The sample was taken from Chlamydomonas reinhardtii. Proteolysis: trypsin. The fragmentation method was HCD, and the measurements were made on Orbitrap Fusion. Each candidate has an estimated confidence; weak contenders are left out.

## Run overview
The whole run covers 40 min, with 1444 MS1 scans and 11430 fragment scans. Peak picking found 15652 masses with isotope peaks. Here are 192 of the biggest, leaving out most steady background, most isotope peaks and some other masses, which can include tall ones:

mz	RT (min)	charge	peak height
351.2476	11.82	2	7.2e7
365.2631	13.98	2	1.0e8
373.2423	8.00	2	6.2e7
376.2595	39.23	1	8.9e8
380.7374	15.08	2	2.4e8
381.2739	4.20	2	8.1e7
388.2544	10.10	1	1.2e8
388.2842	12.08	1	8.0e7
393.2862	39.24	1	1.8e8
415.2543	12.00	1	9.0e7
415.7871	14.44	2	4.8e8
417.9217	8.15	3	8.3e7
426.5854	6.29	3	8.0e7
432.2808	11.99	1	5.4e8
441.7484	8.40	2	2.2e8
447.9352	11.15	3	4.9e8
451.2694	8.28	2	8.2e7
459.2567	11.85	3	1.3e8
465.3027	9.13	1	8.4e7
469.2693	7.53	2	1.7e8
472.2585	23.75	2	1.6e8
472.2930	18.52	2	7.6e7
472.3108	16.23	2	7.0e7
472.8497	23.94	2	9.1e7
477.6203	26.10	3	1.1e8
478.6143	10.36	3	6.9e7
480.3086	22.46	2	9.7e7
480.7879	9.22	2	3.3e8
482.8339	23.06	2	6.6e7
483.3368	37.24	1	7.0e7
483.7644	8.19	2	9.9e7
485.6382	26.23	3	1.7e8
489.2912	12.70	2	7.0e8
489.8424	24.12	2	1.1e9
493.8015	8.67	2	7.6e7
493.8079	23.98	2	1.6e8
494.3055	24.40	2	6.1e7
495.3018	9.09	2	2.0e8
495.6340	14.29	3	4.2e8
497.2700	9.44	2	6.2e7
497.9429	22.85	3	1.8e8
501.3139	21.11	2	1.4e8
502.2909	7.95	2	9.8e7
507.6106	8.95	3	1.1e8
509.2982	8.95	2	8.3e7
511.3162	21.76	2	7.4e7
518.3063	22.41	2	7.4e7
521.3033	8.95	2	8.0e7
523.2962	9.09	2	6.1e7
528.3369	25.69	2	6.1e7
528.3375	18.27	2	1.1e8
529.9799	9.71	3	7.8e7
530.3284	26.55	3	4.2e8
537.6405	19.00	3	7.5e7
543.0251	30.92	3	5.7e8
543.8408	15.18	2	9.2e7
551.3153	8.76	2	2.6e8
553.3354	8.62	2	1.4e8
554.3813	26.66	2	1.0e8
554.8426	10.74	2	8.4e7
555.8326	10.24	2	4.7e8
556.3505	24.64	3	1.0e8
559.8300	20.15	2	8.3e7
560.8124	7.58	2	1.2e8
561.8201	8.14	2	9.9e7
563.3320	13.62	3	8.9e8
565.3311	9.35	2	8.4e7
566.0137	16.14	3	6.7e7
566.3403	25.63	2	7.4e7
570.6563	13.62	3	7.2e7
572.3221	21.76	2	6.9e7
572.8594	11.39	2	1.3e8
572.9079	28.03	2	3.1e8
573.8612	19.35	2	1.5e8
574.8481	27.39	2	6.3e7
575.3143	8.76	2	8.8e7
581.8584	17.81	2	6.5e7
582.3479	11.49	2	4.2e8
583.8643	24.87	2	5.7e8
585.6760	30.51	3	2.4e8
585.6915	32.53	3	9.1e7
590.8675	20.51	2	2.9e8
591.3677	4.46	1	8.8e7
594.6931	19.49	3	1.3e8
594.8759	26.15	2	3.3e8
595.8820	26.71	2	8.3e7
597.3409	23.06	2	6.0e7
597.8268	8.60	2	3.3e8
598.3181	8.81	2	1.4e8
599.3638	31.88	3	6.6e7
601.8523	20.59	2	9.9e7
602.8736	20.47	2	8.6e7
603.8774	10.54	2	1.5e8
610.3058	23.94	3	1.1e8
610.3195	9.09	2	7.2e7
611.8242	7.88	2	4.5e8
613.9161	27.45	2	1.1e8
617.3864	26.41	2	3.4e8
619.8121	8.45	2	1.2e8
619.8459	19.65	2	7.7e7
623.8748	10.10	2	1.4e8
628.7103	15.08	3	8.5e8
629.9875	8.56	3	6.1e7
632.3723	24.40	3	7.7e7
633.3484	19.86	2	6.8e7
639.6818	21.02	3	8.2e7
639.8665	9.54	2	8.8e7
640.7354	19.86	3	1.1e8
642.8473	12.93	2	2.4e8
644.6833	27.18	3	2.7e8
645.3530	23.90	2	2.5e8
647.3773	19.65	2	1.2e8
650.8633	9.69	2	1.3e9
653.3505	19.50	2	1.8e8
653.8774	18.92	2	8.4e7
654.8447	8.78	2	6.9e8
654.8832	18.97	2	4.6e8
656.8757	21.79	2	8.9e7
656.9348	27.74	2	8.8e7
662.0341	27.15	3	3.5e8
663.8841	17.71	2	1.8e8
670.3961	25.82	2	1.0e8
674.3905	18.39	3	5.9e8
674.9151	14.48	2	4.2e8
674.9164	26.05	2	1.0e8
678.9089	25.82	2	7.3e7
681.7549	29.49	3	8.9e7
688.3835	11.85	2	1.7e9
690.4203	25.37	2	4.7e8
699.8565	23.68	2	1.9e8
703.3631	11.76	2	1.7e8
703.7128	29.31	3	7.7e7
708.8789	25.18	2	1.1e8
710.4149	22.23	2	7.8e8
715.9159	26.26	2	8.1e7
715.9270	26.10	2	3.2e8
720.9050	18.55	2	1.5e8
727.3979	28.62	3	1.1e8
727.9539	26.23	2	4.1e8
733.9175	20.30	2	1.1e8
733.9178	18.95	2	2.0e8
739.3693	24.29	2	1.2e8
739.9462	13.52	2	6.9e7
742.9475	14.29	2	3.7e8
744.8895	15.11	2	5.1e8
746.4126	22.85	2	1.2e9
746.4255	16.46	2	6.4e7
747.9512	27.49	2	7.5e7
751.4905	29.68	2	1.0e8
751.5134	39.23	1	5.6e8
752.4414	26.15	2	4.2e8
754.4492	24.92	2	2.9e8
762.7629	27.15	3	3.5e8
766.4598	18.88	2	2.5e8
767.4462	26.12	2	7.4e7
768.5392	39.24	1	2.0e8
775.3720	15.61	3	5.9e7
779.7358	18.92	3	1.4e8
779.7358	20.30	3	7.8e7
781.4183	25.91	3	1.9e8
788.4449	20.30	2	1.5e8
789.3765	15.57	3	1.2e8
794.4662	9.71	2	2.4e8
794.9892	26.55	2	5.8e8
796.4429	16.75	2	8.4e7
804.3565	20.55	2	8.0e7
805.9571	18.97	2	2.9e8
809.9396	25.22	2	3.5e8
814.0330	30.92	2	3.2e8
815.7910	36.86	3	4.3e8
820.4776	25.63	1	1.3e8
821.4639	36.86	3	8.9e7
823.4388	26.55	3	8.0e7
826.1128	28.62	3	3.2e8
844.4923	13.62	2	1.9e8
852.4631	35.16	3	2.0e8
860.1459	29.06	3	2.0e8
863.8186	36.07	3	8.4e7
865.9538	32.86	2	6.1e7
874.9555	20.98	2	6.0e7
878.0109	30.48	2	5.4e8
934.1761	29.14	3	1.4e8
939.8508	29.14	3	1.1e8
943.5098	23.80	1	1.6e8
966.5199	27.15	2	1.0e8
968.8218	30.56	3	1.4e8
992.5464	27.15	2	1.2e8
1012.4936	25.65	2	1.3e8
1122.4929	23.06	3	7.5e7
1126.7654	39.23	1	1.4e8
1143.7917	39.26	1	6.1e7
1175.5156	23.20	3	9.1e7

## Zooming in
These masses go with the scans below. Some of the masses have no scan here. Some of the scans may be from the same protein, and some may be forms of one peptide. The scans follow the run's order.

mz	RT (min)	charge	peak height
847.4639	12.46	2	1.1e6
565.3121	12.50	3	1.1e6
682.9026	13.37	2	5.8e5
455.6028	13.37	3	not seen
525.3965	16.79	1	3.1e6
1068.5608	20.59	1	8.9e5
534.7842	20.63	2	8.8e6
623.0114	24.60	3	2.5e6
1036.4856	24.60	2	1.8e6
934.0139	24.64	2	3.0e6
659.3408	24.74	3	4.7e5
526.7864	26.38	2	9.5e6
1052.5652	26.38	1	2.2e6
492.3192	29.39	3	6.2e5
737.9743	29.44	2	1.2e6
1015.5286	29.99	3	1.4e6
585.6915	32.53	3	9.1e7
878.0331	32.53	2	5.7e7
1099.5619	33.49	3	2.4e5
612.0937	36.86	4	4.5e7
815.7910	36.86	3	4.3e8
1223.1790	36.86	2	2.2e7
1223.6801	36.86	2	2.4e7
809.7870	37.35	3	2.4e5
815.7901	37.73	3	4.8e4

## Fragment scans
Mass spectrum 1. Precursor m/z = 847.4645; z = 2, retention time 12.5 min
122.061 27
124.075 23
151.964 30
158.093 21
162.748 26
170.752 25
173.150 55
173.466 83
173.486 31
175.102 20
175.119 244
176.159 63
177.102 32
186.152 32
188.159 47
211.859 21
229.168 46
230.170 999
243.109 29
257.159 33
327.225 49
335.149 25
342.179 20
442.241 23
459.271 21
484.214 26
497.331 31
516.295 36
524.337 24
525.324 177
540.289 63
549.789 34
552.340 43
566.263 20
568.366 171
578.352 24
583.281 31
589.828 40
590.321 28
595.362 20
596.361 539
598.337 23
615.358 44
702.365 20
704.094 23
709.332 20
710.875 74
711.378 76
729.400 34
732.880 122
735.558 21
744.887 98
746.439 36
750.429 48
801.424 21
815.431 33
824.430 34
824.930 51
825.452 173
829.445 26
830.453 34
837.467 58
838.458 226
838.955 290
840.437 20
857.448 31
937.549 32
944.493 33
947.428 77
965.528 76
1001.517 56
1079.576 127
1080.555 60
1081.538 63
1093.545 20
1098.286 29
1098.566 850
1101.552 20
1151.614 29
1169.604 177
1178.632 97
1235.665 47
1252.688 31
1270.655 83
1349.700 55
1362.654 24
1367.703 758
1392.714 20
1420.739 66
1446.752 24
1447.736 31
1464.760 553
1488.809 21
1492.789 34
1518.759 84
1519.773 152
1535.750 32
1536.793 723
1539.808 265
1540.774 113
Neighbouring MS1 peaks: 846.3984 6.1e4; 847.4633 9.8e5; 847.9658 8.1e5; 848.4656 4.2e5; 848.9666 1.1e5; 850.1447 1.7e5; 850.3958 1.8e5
Putative peptide: [+229.1629]-PPTAPGSQNVGNAVR
Confidence: confident
Peak assignments: 230.170 (whole tag); 1098.566 (y11); 1367.703 (y14); 596.361 (b4); 838.955 (p-NH3++); 175.119 (y1); 838.458 (p-H2O++); 1169.604 (y12); 525.324 (b3); 568.366 (a4); 1079.576 (b9); 1178.632 (b10); 1270.655 (y13); 965.528 (b8); 1420.739 (b13); 1081.538 (y11-NH3); 1080.555 (y11-H2O); 837.467 (b7); 1001.517 (y10); 1349.700 (b12); 327.225 (b1); 750.429 (b6); 1235.665 (b11); 615.358 (y6); 516.295 (y5); 549.789 (y11++); 729.400 (y7); 257.159 (y2-NH3); 944.493 (y9); 497.331 (a3); 583.281 (internal PGSQNV); 243.109 (internal QN); 484.214 (internal PGSQN); 578.352 (b4-H2O); 442.241 (y4-NH3); 598.337 (y6-NH3); 459.271 (y4); 158.093 (y1-NH3); 342.179 (internal QNV); 840.437 (y8-NH3)

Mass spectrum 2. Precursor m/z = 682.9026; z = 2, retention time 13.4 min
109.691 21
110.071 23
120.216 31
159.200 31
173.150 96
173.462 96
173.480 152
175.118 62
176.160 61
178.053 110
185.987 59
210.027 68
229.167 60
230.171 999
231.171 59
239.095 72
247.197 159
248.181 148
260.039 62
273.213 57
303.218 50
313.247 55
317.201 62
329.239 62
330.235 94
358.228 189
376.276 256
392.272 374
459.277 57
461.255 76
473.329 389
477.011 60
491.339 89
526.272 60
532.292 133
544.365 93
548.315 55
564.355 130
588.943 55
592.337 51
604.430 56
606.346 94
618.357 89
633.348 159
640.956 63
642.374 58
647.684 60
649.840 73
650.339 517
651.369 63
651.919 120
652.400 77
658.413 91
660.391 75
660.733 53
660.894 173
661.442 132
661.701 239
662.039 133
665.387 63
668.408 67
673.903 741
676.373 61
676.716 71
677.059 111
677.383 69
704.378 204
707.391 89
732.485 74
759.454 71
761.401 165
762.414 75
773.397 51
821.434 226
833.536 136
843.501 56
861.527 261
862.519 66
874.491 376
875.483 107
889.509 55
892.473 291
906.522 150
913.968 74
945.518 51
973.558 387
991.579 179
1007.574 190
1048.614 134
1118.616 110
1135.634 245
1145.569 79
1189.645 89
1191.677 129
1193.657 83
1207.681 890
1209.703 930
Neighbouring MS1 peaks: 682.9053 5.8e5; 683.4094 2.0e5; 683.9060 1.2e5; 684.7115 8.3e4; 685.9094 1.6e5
Putative peptide: [+229.1629]-QTFTNAPK[+229.1629]
Confidence: confident
Peak assignments: 230.171 (whole tag); 673.903 (p-H2O++); 473.329 (y2); 892.473 (b6); 376.276 (y1); 821.434 (b5); 1007.574 (y7); 358.228 (b1); 906.522 (y6); 606.346 (b3); 330.235 (a1); 544.365 (y3); 658.413 (y4); 707.391 (b4); 759.454 (y5); 459.277 (b2); 889.509 (y6-NH3)

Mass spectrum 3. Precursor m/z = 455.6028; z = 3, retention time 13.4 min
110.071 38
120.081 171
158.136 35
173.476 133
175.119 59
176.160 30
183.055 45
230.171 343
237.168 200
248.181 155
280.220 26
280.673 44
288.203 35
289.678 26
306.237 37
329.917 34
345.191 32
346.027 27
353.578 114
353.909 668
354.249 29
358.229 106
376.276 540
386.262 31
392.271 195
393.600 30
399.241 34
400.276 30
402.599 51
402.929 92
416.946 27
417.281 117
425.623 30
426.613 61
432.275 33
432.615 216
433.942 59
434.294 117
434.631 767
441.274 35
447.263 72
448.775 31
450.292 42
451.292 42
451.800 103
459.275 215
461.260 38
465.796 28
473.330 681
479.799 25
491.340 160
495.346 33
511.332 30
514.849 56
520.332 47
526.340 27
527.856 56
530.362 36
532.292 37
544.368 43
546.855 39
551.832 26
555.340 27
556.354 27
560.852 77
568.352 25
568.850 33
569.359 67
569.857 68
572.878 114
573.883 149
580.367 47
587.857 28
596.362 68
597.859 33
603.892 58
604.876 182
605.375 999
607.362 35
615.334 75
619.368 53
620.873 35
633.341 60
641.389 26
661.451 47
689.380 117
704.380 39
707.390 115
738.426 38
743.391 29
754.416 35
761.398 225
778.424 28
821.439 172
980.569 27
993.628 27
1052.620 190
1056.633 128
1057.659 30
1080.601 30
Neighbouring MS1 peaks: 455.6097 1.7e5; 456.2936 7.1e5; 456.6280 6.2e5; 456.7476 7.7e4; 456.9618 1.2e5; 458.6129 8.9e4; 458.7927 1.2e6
The same neutral mass as scan 2, at another charge and at about the same time. Shared peaks include scan 2's b1, b2, b4, b5, y1, y2 and y3.
Putative peptide: [+229.1629]-QTFTNAPK[+229.1629]
Confidence: confident
Peak assignments: 473.330 (y2); 376.276 (y1); 230.171 (whole tag); 459.275 (b2); 237.168 (y2++); 821.439 (b5); 120.081 (F immonium); 689.380 (b4-H2O); 707.390 (b4); 358.229 (b1); 544.368 (y3); 441.274 (b2-H2O); 641.389 (y4-NH3)

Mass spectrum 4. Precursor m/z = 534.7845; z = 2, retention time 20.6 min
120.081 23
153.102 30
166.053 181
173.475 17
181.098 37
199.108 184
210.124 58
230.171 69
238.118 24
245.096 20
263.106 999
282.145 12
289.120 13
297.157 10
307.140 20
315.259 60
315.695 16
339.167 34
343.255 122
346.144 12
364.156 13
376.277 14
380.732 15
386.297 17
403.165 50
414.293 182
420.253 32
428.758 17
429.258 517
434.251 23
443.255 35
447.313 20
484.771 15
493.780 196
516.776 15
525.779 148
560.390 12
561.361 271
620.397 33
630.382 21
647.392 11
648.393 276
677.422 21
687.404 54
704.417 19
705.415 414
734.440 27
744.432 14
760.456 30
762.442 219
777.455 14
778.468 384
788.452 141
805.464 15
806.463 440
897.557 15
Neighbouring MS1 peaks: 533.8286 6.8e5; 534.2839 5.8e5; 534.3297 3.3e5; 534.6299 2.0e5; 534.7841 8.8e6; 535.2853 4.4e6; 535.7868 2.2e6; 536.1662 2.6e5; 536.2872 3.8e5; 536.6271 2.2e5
Putative peptide: [+229.1629]-IAFSGTPM[+15.9949]
Confidence: confident
Peak assignments: 263.106 (y2); 806.463 (b6); 705.415 (b5); 778.468 (a6); 648.393 (b4); 561.361 (b3); 199.108 (y2-CH4SO); 414.293 (b2); 166.053 (y1); 525.779 (p-H2O++); 788.452 (b6-H2O); 343.255 (b1); 230.171 (whole tag); 315.259 (a1); 687.404 (b5-H2O); 403.165 (y4-H2O); 620.397 (a4); 120.081 (F immonium); 630.382 (b4-H2O); 677.422 (a5); 245.096 (y2-H2O); 386.297 (a2); 364.156 (y3); 346.144 (y3-H2O)

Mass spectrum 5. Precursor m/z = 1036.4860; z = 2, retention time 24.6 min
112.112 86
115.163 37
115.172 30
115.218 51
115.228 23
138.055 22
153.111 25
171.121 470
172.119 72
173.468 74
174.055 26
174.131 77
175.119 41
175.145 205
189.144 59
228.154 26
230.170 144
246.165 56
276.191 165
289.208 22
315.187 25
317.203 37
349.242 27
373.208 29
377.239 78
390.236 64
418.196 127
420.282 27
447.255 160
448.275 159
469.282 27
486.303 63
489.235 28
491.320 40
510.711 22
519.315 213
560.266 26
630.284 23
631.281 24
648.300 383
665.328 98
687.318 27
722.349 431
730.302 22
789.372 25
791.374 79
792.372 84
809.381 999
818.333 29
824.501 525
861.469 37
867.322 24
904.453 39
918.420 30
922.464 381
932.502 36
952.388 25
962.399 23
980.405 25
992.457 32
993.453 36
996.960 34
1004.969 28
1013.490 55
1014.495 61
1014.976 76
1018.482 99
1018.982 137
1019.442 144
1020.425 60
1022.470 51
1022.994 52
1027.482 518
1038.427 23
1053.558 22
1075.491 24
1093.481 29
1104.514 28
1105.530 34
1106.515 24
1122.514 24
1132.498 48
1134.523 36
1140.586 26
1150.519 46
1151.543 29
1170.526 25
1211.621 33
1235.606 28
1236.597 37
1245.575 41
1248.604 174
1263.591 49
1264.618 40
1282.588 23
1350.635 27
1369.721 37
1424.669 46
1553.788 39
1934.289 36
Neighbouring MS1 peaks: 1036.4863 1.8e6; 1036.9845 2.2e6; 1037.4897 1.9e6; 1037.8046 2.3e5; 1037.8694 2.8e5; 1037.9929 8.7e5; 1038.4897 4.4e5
Putative peptide: no confident match

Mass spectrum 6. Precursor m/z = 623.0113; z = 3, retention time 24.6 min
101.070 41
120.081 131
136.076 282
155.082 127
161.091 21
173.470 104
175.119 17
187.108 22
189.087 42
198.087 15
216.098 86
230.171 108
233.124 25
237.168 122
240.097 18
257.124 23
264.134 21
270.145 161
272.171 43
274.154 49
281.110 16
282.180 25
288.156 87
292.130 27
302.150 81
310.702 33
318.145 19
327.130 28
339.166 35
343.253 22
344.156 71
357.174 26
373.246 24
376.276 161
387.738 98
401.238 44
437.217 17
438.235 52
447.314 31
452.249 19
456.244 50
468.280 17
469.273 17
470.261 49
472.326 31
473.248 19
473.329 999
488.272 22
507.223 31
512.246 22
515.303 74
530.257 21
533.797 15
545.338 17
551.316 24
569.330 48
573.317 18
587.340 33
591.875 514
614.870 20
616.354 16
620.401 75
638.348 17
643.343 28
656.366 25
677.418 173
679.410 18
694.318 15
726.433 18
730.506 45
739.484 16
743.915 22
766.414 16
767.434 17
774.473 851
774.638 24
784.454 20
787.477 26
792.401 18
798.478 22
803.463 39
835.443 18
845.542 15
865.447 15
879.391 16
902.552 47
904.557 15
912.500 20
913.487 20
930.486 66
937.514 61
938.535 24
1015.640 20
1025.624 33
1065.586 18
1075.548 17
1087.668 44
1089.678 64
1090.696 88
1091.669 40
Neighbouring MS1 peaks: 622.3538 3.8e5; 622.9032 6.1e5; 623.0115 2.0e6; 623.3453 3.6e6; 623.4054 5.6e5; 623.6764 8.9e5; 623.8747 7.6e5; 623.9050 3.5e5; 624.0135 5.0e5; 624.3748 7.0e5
Putative peptide: TSVISVSQQYPGFPK[+229.1629]
Confidence: confident
Peak assignments: 473.329 (y2); 774.473 (y5); 136.076 (Y immonium); 677.418 (y4); 376.276 (y1); 270.145 (b3-H2O); 120.081 (F immonium); 155.082 (internal PG); 237.168 (y2++); 230.171 (whole tag); 387.738 (y5++); 288.156 (b3); 216.098 (internal SQ); 302.150 (internal PGF); 620.401 (y3); 344.156 (internal SQQ); 930.486 (b9); 470.261 (b5-H2O); 569.330 (b6-H2O); 401.238 (b4); 189.087 (b2); 101.070 (Q immonium); 310.702 (y3++); 587.340 (b6); 507.223 (internal SQQY); 292.130 (internal QY); 656.366 (b7-H2O); 373.246 (a4); 257.124 (internal QQ); 488.272 (b5); 187.108 (internal SV); 161.091 (a2); 264.134 (internal QY-CO); 318.145 (internal YPG); 1065.586 (y7); 469.273 (y6++); 1075.548 (b10-H2O); 198.087 (internal SQ-H2O)

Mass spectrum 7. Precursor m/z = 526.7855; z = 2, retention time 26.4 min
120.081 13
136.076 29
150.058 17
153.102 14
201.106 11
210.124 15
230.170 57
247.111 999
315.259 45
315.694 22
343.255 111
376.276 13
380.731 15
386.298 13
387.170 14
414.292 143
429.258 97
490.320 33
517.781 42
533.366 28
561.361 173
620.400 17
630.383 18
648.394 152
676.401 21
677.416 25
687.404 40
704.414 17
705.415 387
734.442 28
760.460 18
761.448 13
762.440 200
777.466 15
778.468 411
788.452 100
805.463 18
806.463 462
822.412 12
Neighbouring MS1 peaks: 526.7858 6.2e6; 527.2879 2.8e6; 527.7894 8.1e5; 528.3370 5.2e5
Relative to scan 4, the neutral mass is about 16.00 Da lighter. Recurring here: that scan's b1, b2, b3, b4, b5 and b6. Moved by the same mass: that scan's y1 to 150.058, y2 to 247.111.
Putative peptide: [+229.1629]-IAFSGTPM
Confidence: confident
Peak assignments: 247.111 (y2); 806.463 (b6); 778.468 (a6); 705.415 (b5); 561.361 (b3); 648.394 (b4); 414.292 (b2); 343.255 (b1); 788.452 (b6-H2O); 230.170 (whole tag); 315.259 (a1); 517.781 (p-H2O++); 687.404 (b5-H2O); 533.366 (a3); 677.416 (a5); 630.383 (b4-H2O); 150.058 (y1); 620.400 (a4); 387.170 (y4-H2O); 120.081 (F immonium); 386.298 (a2)

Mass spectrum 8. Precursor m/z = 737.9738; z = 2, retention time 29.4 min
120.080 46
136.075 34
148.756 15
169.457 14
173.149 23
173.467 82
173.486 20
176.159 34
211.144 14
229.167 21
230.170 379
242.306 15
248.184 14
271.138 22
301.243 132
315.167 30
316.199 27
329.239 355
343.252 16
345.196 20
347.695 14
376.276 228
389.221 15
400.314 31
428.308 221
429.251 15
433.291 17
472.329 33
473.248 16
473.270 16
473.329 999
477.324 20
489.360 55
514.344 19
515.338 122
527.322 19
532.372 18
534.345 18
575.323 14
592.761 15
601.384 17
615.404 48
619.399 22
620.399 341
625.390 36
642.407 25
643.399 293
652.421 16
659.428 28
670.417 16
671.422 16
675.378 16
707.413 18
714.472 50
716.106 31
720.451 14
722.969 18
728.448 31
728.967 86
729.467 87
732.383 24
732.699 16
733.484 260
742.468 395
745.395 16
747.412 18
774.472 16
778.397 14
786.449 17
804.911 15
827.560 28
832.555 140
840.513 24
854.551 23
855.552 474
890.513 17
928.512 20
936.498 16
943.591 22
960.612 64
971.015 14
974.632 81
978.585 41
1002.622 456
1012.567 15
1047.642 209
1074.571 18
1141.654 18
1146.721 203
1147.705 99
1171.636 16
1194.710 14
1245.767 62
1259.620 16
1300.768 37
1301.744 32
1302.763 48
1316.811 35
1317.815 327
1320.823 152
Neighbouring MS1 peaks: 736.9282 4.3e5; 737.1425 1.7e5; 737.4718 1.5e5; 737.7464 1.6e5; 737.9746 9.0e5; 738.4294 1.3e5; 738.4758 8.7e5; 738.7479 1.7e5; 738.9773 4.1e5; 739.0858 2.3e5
Putative peptide: [+229.1629]-VVSQVLFPK[+229.1629]
Confidence: confident
Peak assignments: 473.329 (y2); 855.552 (b6); 1002.622 (b7); 742.468 (b5); 230.170 (whole tag); 329.239 (b1); 620.399 (y3); 643.399 (b4); 733.484 (y4); 376.276 (y1); 428.308 (b2); 1047.642 (y7); 1146.721 (y8); 832.555 (y5); 301.243 (a1); 515.338 (b3); 729.467 (p-NH3++); 728.967 (p-H2O++); 974.632 (a7); 960.612 (y6); 714.472 (a5); 615.404 (a4); 120.080 (F immonium); 625.390 (b4-H2O); 400.314 (a2); 315.167 (internal VSQ); 827.560 (a6); 943.591 (y6-NH3)

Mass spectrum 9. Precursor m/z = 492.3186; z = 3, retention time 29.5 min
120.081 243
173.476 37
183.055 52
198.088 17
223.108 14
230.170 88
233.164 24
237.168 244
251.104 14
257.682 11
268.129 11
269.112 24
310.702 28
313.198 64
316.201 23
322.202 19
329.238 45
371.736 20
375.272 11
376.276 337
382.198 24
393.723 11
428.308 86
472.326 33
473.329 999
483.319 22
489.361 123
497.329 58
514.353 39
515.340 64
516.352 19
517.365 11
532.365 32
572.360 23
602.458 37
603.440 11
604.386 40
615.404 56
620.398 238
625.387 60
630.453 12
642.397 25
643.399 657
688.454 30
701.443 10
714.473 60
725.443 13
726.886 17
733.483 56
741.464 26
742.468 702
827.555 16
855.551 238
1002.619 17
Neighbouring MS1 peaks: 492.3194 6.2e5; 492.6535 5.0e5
Same neutral mass as scan 8, in a different charge state and at about the same time. Shared peaks include scan 8's b4, b5, b6, b7, y1, y2, y3 and y4.
Putative peptide: [+229.1629]-VVSQVLFPK[+229.1629]
Confidence: confident
Peak assignments: 473.329 (y2); 742.468 (b5); 643.399 (b4); 376.276 (y1); 237.168 (y2++); 120.081 (F immonium); 855.551 (b6); 620.398 (y3); 230.170 (whole tag); 428.308 (b2); 515.340 (b3); 714.473 (a5); 625.387 (b4-H2O); 497.329 (b3-H2O); 615.404 (a4); 733.483 (y4); 329.238 (b1); 310.702 (y3++); 1002.619 (b7); 827.555 (a6); 725.443 (b5-NH3)

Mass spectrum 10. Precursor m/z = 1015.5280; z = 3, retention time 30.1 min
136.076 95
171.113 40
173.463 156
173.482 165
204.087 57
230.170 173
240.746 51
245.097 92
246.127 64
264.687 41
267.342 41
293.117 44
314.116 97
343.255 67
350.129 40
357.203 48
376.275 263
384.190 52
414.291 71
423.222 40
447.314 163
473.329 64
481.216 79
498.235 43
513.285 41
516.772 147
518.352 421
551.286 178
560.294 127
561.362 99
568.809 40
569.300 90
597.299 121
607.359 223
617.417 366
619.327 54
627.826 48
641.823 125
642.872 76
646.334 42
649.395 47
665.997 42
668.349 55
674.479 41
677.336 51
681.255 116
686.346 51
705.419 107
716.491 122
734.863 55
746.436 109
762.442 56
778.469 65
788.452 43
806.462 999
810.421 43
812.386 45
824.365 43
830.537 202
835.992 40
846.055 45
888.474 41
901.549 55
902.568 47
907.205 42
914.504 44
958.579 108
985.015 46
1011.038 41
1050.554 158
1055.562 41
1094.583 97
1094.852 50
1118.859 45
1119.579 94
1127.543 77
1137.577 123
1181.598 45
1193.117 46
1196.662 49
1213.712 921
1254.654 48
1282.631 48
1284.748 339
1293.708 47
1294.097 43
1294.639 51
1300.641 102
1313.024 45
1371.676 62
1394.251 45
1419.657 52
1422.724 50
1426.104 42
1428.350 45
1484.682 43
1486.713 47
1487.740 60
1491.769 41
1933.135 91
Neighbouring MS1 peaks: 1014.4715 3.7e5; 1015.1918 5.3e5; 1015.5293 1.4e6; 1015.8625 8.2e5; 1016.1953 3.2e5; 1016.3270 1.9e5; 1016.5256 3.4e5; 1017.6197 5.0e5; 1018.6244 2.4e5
Putative peptide: [+229.1629]-IAFSGTPM[+15.9949]SYADC[+57.0215]IAPTGGANVVAAK[+229.1629] picked at isotope +1
Confidence: fairly confident
Other contenders: [+229.1629]-IAFSGTP[+15.9949]MSYADC[+57.0215]IAPTGGANVVAAK[+229.1629] picked at isotope +1 - doubtful
These differ only in where the modification sits.
Peak assignments (best match): 806.462 (b6); 1213.712 (y11); 518.352 (y3); 617.417 (y4); 1284.748 (y12); 376.275 (y1); 607.359 (y11++); 830.537 (y6); 230.170 (whole tag); 447.314 (y2); 1050.554 (b8); 1137.577 (b9); 716.491 (y5); 681.255 (internal PM[+15.9949]SYAD); 958.579 (y8); 705.419 (b5); 1300.641 (b10); 561.362 (b3); 136.076 (Y immonium); 1119.579 (y20++); 245.097 (internal PM[+15.9949]); 642.872 (y12++); 414.291 (b2); 343.255 (b1); 778.469 (a6); 1371.676 (b11); 901.549 (y7); 384.190 (internal PTGGA); 1196.662 (y11-NH3); 1282.631 (b10-H2O); 1486.713 (b12); 788.452 (b6-H2O); 171.113 (internal VA)

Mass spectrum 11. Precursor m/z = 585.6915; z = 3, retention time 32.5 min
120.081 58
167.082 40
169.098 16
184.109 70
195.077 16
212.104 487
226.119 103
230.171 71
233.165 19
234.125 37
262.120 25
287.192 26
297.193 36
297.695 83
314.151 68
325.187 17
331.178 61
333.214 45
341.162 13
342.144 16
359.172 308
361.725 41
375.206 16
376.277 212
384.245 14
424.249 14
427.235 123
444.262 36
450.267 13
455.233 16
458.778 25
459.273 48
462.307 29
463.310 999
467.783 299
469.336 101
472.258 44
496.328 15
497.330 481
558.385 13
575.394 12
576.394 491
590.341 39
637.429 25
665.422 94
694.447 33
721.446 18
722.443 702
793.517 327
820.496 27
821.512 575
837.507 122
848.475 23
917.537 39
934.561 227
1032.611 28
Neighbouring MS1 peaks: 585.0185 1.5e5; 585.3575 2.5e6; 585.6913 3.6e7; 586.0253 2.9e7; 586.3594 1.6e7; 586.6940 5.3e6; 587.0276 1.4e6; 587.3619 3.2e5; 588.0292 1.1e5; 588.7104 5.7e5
Putative peptide: [+229.1629]-GPIPAGVPNFLSK[+229.1629]
Confidence: confident
Peak assignments: 463.310 (y2); 722.443 (b6); 821.512 (b7); 576.394 (y3); 212.104 (internal PN); 497.330 (b3); 793.517 (a7); 359.172 (internal PNF); 467.783 (y6++); 934.561 (y6); 376.277 (y1); 837.507 (y5); 226.119 (internal PAG); 469.336 (a3); 665.422 (b5); 230.171 (whole tag); 184.109 (internal PN-CO); 120.081 (F immonium); 459.273 (y6-NH3++); 472.258 (internal PNFL); 917.537 (y6-NH3); 234.125 (internal NF-CO); 694.447 (a6); 1032.611 (b9); 287.192 (b1); 262.120 (internal NF); 637.429 (a5); 458.778 (y6-H2O++); 325.187 (internal PAGV); 169.098 (internal PA); 375.206 (internal NFL); 384.245 (b2); 558.385 (y3-H2O)

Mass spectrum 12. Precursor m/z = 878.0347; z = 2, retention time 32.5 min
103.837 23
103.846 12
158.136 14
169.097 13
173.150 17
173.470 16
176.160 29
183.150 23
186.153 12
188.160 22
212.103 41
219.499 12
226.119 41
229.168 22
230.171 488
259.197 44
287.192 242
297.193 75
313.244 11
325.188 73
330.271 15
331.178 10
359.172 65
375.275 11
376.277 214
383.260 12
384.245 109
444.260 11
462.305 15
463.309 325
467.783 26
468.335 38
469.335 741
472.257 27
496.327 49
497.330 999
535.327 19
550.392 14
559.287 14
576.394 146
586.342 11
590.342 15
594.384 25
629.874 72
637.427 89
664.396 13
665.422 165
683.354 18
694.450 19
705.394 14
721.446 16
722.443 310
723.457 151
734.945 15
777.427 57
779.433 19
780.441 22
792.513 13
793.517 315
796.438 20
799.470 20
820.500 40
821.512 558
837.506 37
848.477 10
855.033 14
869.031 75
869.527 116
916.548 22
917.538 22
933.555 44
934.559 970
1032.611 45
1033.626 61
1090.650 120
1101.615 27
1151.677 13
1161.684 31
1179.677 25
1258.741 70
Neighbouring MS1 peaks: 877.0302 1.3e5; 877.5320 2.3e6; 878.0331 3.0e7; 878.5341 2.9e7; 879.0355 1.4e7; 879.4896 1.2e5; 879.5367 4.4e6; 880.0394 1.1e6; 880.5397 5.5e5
Same neutral mass as scan 11, in a different charge state and at about the same time. Recurring here: that scan's b7, b9, y1, y2, y3, y5, y6 and y6++.
Putative peptide: [+229.1629]-GPIPAGVPNFLSK[+229.1629]
Confidence: confident
Peak assignments: 497.330 (b3); 934.559 (y6); 469.335 (a3); 821.512 (b7); 230.171 (whole tag); 463.309 (y2); 793.517 (a7); 722.443 (b6); 287.192 (b1); 376.277 (y1); 665.422 (b5); 723.457 (y4); 576.394 (y3); 1090.650 (y8); 869.527 (p-NH3++); 384.245 (b2); 637.427 (a5); 869.031 (p-H2O++); 325.188 (internal PAGV); 629.874 (y10++); 1258.741 (y10); 359.172 (internal PNF); 1033.626 (y7); 1032.611 (b9); 259.197 (a1); 226.119 (internal PAG); 212.103 (internal PN); 837.506 (y5); 1161.684 (y9); 472.257 (internal PNFL); 467.783 (y6++); 1179.677 (b10); 594.384 (b4); 916.548 (y6-H2O); 917.538 (y6-NH3); 535.327 (internal PIPAGV); 694.450 (a6); 734.945 (y12++); 559.287 (internal PNFLS); 169.097 (internal PA); 1151.677 (a10)

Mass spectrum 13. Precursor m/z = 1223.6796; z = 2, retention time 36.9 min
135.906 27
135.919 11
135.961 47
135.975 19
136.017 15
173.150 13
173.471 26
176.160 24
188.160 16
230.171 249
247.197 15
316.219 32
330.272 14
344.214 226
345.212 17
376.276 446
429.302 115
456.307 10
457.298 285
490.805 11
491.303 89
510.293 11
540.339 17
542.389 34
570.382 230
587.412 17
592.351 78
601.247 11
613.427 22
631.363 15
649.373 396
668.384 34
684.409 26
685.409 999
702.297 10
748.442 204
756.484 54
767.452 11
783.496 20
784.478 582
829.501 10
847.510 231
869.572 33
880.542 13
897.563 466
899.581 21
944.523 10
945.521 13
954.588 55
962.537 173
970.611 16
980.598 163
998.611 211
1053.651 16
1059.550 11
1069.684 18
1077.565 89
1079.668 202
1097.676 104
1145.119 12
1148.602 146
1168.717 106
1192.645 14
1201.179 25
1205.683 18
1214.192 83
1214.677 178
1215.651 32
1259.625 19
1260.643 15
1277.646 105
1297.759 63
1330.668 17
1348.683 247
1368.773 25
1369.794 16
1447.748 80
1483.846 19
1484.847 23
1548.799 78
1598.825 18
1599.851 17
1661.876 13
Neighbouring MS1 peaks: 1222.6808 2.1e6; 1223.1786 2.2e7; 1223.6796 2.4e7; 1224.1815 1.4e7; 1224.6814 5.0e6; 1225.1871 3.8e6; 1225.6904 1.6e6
Putative peptide: [+229.1629]-NLLDVITVAEADDVVGTDK[+229.1629] picked at isotope +1
Confidence: confident
Peak assignments: 685.409 (b4); 784.478 (b5); 897.563 (b6); 376.276 (y1); 649.373 (y4); 457.298 (b2); 230.171 (whole tag); 1348.683 (y11); 847.510 (y6); 570.382 (b3); 344.214 (b1); 998.611 (b7); 748.442 (y5); 1079.668 (b8-H2O); 1214.677 (p-NH3++); 962.537 (y7); 980.598 (b7-H2O); 1148.602 (y9); 429.302 (a2); 1168.717 (b9); 1277.646 (y10); 1097.676 (b8); 1077.565 (y8); 491.303 (y2); 1447.748 (y12); 592.351 (y3); 1548.799 (y13); 1297.759 (b10); 756.484 (a5); 542.389 (a3); 668.384 (b4-NH3); 869.572 (a6); 316.219 (a1); 1259.625 (y10-H2O); 1069.684 (a8); 1330.668 (y11-H2O); 970.611 (a7); 631.363 (y4-H2O); 945.521 (y7-H2O isotope); 880.542 (b6-NH3); 1661.876 (y14); 1059.550 (y8-H2O); 767.452 (b5-NH3); 944.523 (y7-H2O); 829.501 (y6-H2O)

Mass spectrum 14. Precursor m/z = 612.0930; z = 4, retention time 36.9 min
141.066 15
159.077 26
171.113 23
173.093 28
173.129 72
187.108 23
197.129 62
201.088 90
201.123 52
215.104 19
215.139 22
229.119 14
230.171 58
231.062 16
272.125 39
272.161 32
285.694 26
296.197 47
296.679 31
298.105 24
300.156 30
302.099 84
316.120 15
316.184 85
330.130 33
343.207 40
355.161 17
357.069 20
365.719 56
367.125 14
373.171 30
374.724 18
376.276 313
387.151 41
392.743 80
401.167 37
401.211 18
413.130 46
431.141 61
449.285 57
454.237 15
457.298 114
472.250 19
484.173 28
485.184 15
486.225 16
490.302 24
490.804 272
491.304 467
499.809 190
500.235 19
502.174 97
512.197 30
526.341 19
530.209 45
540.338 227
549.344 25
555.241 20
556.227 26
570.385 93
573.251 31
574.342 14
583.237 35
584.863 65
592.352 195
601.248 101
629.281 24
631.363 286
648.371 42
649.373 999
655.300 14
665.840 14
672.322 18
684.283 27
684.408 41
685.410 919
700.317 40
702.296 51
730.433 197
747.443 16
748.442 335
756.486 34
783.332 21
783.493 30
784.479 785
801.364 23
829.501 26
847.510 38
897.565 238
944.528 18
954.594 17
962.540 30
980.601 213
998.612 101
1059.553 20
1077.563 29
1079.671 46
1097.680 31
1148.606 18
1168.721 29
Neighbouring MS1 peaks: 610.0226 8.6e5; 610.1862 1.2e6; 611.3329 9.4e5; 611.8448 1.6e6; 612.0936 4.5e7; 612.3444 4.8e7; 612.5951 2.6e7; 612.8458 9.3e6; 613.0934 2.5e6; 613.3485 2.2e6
Putative peptide: [+229.1629]-NLLDVITVAEADDVVGTDK[+229.1629]
Confidence: confident
Peak assignments: 649.373 (y4); 685.410 (b4); 784.479 (b5); 491.304 (y2); 748.442 (y5); 376.276 (y1); 631.363 (y4-H2O); 897.565 (b6); 980.601 (b7-H2O); 730.433 (y5-H2O); 592.352 (y3); 457.298 (b2); 998.612 (b7); 570.385 (b3); 201.088 (internal AE); 316.184 (y4-H2O++); 302.099 (internal ADD); 173.129 (internal TV-CO); 197.129 (internal IT-H2O); 431.141 (internal EADD); 230.171 (whole tag); 365.719 (y5-H2O++); 201.123 (internal TV); 1079.671 (b8-H2O); 387.151 (internal AEAD); 272.125 (internal AEA); 847.510 (y6); 401.167 (internal ADDV); 756.486 (a5); 330.130 (internal DDV); 272.161 (internal TVA); 1097.680 (b8); 296.679 (y3++); 300.156 (internal VAE); 373.171 (internal VGTD); 962.540 (y7); 1168.721 (b9); 1077.563 (y8); 173.093 (internal AE-CO); 159.077 (internal GT); 829.501 (y6-H2O); 171.113 (internal VA); 187.108 (internal DV-CO); 215.139 (internal IT); 1059.553 (y8-H2O); 215.104 (internal DV); 374.724 (y5++); 944.528 (y7-H2O); 1148.606 (y9); 231.062 (internal DD); 141.066 (internal GT-H2O); 665.840 (y11-H2O++); 229.119 (internal LD); 574.342 (y3-H2O)

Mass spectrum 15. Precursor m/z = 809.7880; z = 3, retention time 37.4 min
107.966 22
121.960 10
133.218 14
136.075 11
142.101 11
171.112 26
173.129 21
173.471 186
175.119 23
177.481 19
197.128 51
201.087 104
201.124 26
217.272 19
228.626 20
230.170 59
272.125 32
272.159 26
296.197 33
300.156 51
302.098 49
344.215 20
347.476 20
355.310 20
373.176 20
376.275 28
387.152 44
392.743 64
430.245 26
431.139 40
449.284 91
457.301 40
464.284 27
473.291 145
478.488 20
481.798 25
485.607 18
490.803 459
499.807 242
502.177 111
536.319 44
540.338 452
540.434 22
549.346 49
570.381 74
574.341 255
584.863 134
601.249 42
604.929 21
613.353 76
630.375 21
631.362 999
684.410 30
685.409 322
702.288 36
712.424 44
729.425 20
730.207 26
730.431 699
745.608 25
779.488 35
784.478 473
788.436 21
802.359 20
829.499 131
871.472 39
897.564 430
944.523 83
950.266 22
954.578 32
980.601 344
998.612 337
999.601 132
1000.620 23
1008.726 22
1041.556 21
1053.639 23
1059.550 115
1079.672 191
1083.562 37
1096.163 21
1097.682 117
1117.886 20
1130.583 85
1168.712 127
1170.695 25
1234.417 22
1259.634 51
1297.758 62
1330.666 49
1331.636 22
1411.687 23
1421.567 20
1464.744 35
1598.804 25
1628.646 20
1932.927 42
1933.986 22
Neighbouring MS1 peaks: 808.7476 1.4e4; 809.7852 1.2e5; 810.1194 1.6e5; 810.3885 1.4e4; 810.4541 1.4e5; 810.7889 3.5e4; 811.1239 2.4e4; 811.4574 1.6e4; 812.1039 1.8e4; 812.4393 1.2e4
Compared with scan 14, this peptide measures about 18.00 Da lighter. Recurring here: scan 14's b3, b4, b5, b6, b7, b8, b9 and y1. Shifted by that mass: scan 14's y3 to 574.341, y4 to 631.362, y5 to 730.431, y6 to 829.499, y7 to 944.523.
Putative peptide: [+229.1629]-NLLDVITVAEADDVVGTD[-18.0106]K[+229.1629]
Confidence: fairly confident
Peak assignments: 631.362 (y4); 730.431 (y5); 784.478 (b5); 897.564 (b6); 980.601 (b7-H2O); 998.612 (b7); 685.409 (b4); 574.341 (y3); 1079.672 (b8-H2O); 473.291 (y2); 829.499 (y6); 1168.712 (b9); 1097.682 (b8); 1059.550 (y8); 201.087 (internal AE); 1130.583 (y9); 944.523 (y7); 613.353 (y4-H2O); 570.381 (b3); 1297.758 (b10); 230.170 (whole tag); 300.156 (internal VAE); 1259.634 (y10); 302.098 (internal ADD); 1330.666 (y11); 387.152 (internal AEAD); 712.424 (y5-H2O); 431.139 (internal EADD); 457.301 (b2); 272.125 (internal AEA); 376.275 (y1); 272.159 (internal TVA); 201.124 (internal TV); 171.112 (internal VA); 1041.556 (y8-H2O); 173.129 (internal TV-CO); 344.215 (b1)

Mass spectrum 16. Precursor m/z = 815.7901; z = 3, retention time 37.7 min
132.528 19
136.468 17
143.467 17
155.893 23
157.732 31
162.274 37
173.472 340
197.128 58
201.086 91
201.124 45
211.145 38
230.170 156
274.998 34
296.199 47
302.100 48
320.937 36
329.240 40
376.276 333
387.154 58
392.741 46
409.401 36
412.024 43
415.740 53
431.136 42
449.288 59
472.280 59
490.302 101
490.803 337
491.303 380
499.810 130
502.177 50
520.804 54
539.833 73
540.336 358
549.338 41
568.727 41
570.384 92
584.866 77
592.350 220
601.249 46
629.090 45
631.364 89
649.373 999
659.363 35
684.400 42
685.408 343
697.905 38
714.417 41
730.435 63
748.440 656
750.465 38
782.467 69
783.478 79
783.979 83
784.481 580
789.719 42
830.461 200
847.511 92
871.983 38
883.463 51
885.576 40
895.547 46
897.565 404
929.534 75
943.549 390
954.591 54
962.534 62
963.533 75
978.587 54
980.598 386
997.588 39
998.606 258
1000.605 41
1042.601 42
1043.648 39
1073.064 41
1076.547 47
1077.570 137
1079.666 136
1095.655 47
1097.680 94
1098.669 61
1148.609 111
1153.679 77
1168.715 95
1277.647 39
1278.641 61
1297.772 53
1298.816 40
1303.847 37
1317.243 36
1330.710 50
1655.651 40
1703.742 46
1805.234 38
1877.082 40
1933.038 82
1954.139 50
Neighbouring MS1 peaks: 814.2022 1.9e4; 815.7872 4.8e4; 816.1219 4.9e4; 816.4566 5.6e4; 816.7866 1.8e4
The same neutral mass as scan 14, at another charge. Shared peaks include scan 14's y2, y3, y4, y5, y6, y7, y8 and y9.
Putative peptide: [+229.1629]-NLLDVITVAEADDVVGTDK[+229.1629]
Confidence: confident
Peak assignments: 649.373 (y4); 748.440 (y5); 784.481 (b5); 897.565 (b6); 980.598 (b7-H2O); 491.303 (y2); 685.408 (b4); 376.276 (y1); 998.606 (b7); 592.350 (y3); 230.170 (whole tag); 1077.570 (y8); 1079.666 (b8-H2O); 1148.609 (y9); 1168.715 (b9); 1097.680 (b8); 570.384 (b3); 847.511 (y6); 201.086 (internal AE); 631.364 (y4-H2O); 730.435 (y5-H2O); 962.534 (y7); 387.154 (internal AEAD); 415.740 (y6-NH3++); 1297.772 (b10); 302.100 (internal ADD); 201.124 (internal TV); 1277.647 (y10); 871.983 (y15-H2O++)

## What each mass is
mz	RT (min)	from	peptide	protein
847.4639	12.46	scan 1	[+229.1629]-PPTAPGSQNVGNAVR	FAS1 domain-containing protein (A0A2K3DDA0)
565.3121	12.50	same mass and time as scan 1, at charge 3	[+229.1629]-PPTAPGSQNVGNAVR	FAS1 domain-containing protein (A0A2K3DDA0)
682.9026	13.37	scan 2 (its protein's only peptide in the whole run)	[+229.1629]-QTFTNAPK[+229.1629]	Mitochondrial ubiquinol-cytochrome c oxidoreductase subunit 8 (A8J7I9) (rests on one peptide)
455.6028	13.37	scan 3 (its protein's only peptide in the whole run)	[+229.1629]-QTFTNAPK[+229.1629]	Mitochondrial ubiquinol-cytochrome c oxidoreductase subunit 8 (A8J7I9) (rests on one peptide)
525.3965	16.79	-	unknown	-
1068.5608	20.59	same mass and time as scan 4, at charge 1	[+229.1629]-IAFSGTPM[+15.9949]	FAS1 domain-containing protein (A0A2K3DDA0)
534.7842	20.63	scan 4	[+229.1629]-IAFSGTPM[+15.9949]	FAS1 domain-containing protein (A0A2K3DDA0)
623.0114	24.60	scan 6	TSVISVSQQYPGFPK[+229.1629]	FAS1 domain-containing protein (A0A2K3DDA0)
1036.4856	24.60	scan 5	unknown	-
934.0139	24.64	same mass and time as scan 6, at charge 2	TSVISVSQQYPGFPK[+229.1629]	FAS1 domain-containing protein (A0A2K3DDA0)
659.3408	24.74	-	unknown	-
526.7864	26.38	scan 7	[+229.1629]-IAFSGTPM	FAS1 domain-containing protein (A0A2K3DDA0)
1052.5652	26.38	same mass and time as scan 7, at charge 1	[+229.1629]-IAFSGTPM	FAS1 domain-containing protein (A0A2K3DDA0)
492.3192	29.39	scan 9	[+229.1629]-VVSQVLFPK[+229.1629]	FAS1 domain-containing protein (A0A2K3DDA0)
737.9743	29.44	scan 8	[+229.1629]-VVSQVLFPK[+229.1629]	FAS1 domain-containing protein (A0A2K3DDA0)
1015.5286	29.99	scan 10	[+229.1629]-IAFSGTPM[+15.9949]SYADC[+57.0215]IAPTGGANVVAAK[+229.1629] picked at isotope +1 (site uncertain)	FAS1 domain-containing protein (A0A2K3DDA0)
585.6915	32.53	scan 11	[+229.1629]-GPIPAGVPNFLSK[+229.1629]	FAS1 domain-containing protein (A0A2K3DDA0)
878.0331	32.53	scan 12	[+229.1629]-GPIPAGVPNFLSK[+229.1629]	FAS1 domain-containing protein (A0A2K3DDA0)
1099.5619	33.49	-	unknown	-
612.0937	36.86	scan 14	[+229.1629]-NLLDVITVAEADDVVGTDK[+229.1629]	FAS1 domain-containing protein (A0A2K3DDA0)
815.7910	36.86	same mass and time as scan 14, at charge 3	[+229.1629]-NLLDVITVAEADDVVGTDK[+229.1629]	FAS1 domain-containing protein (A0A2K3DDA0)
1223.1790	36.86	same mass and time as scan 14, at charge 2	[+229.1629]-NLLDVITVAEADDVVGTDK[+229.1629]	FAS1 domain-containing protein (A0A2K3DDA0)
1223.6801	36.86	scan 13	[+229.1629]-NLLDVITVAEADDVVGTDK[+229.1629] picked at isotope +1	FAS1 domain-containing protein (A0A2K3DDA0)
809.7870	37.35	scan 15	[+229.1629]-NLLDVITVAEADDVVGTD[-18.0106]K[+229.1629]	FAS1 domain-containing protein (A0A2K3DDA0)
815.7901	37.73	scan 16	[+229.1629]-NLLDVITVAEADDVVGTDK[+229.1629]	FAS1 domain-containing protein (A0A2K3DDA0)

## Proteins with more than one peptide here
- Scans 1, 4, 6, 7, 8, 9, 10, 11, 12, 13, 14, 15 and 16: 7 peptides of FAS1 domain-containing protein (CHLRE_09g394200v5, A0A2K3DDA0). These scans cover residues 151-169, 694-708, 1000-1014, 1332-1357, 1452-1464 and 1471-1479 of its 1496 residues.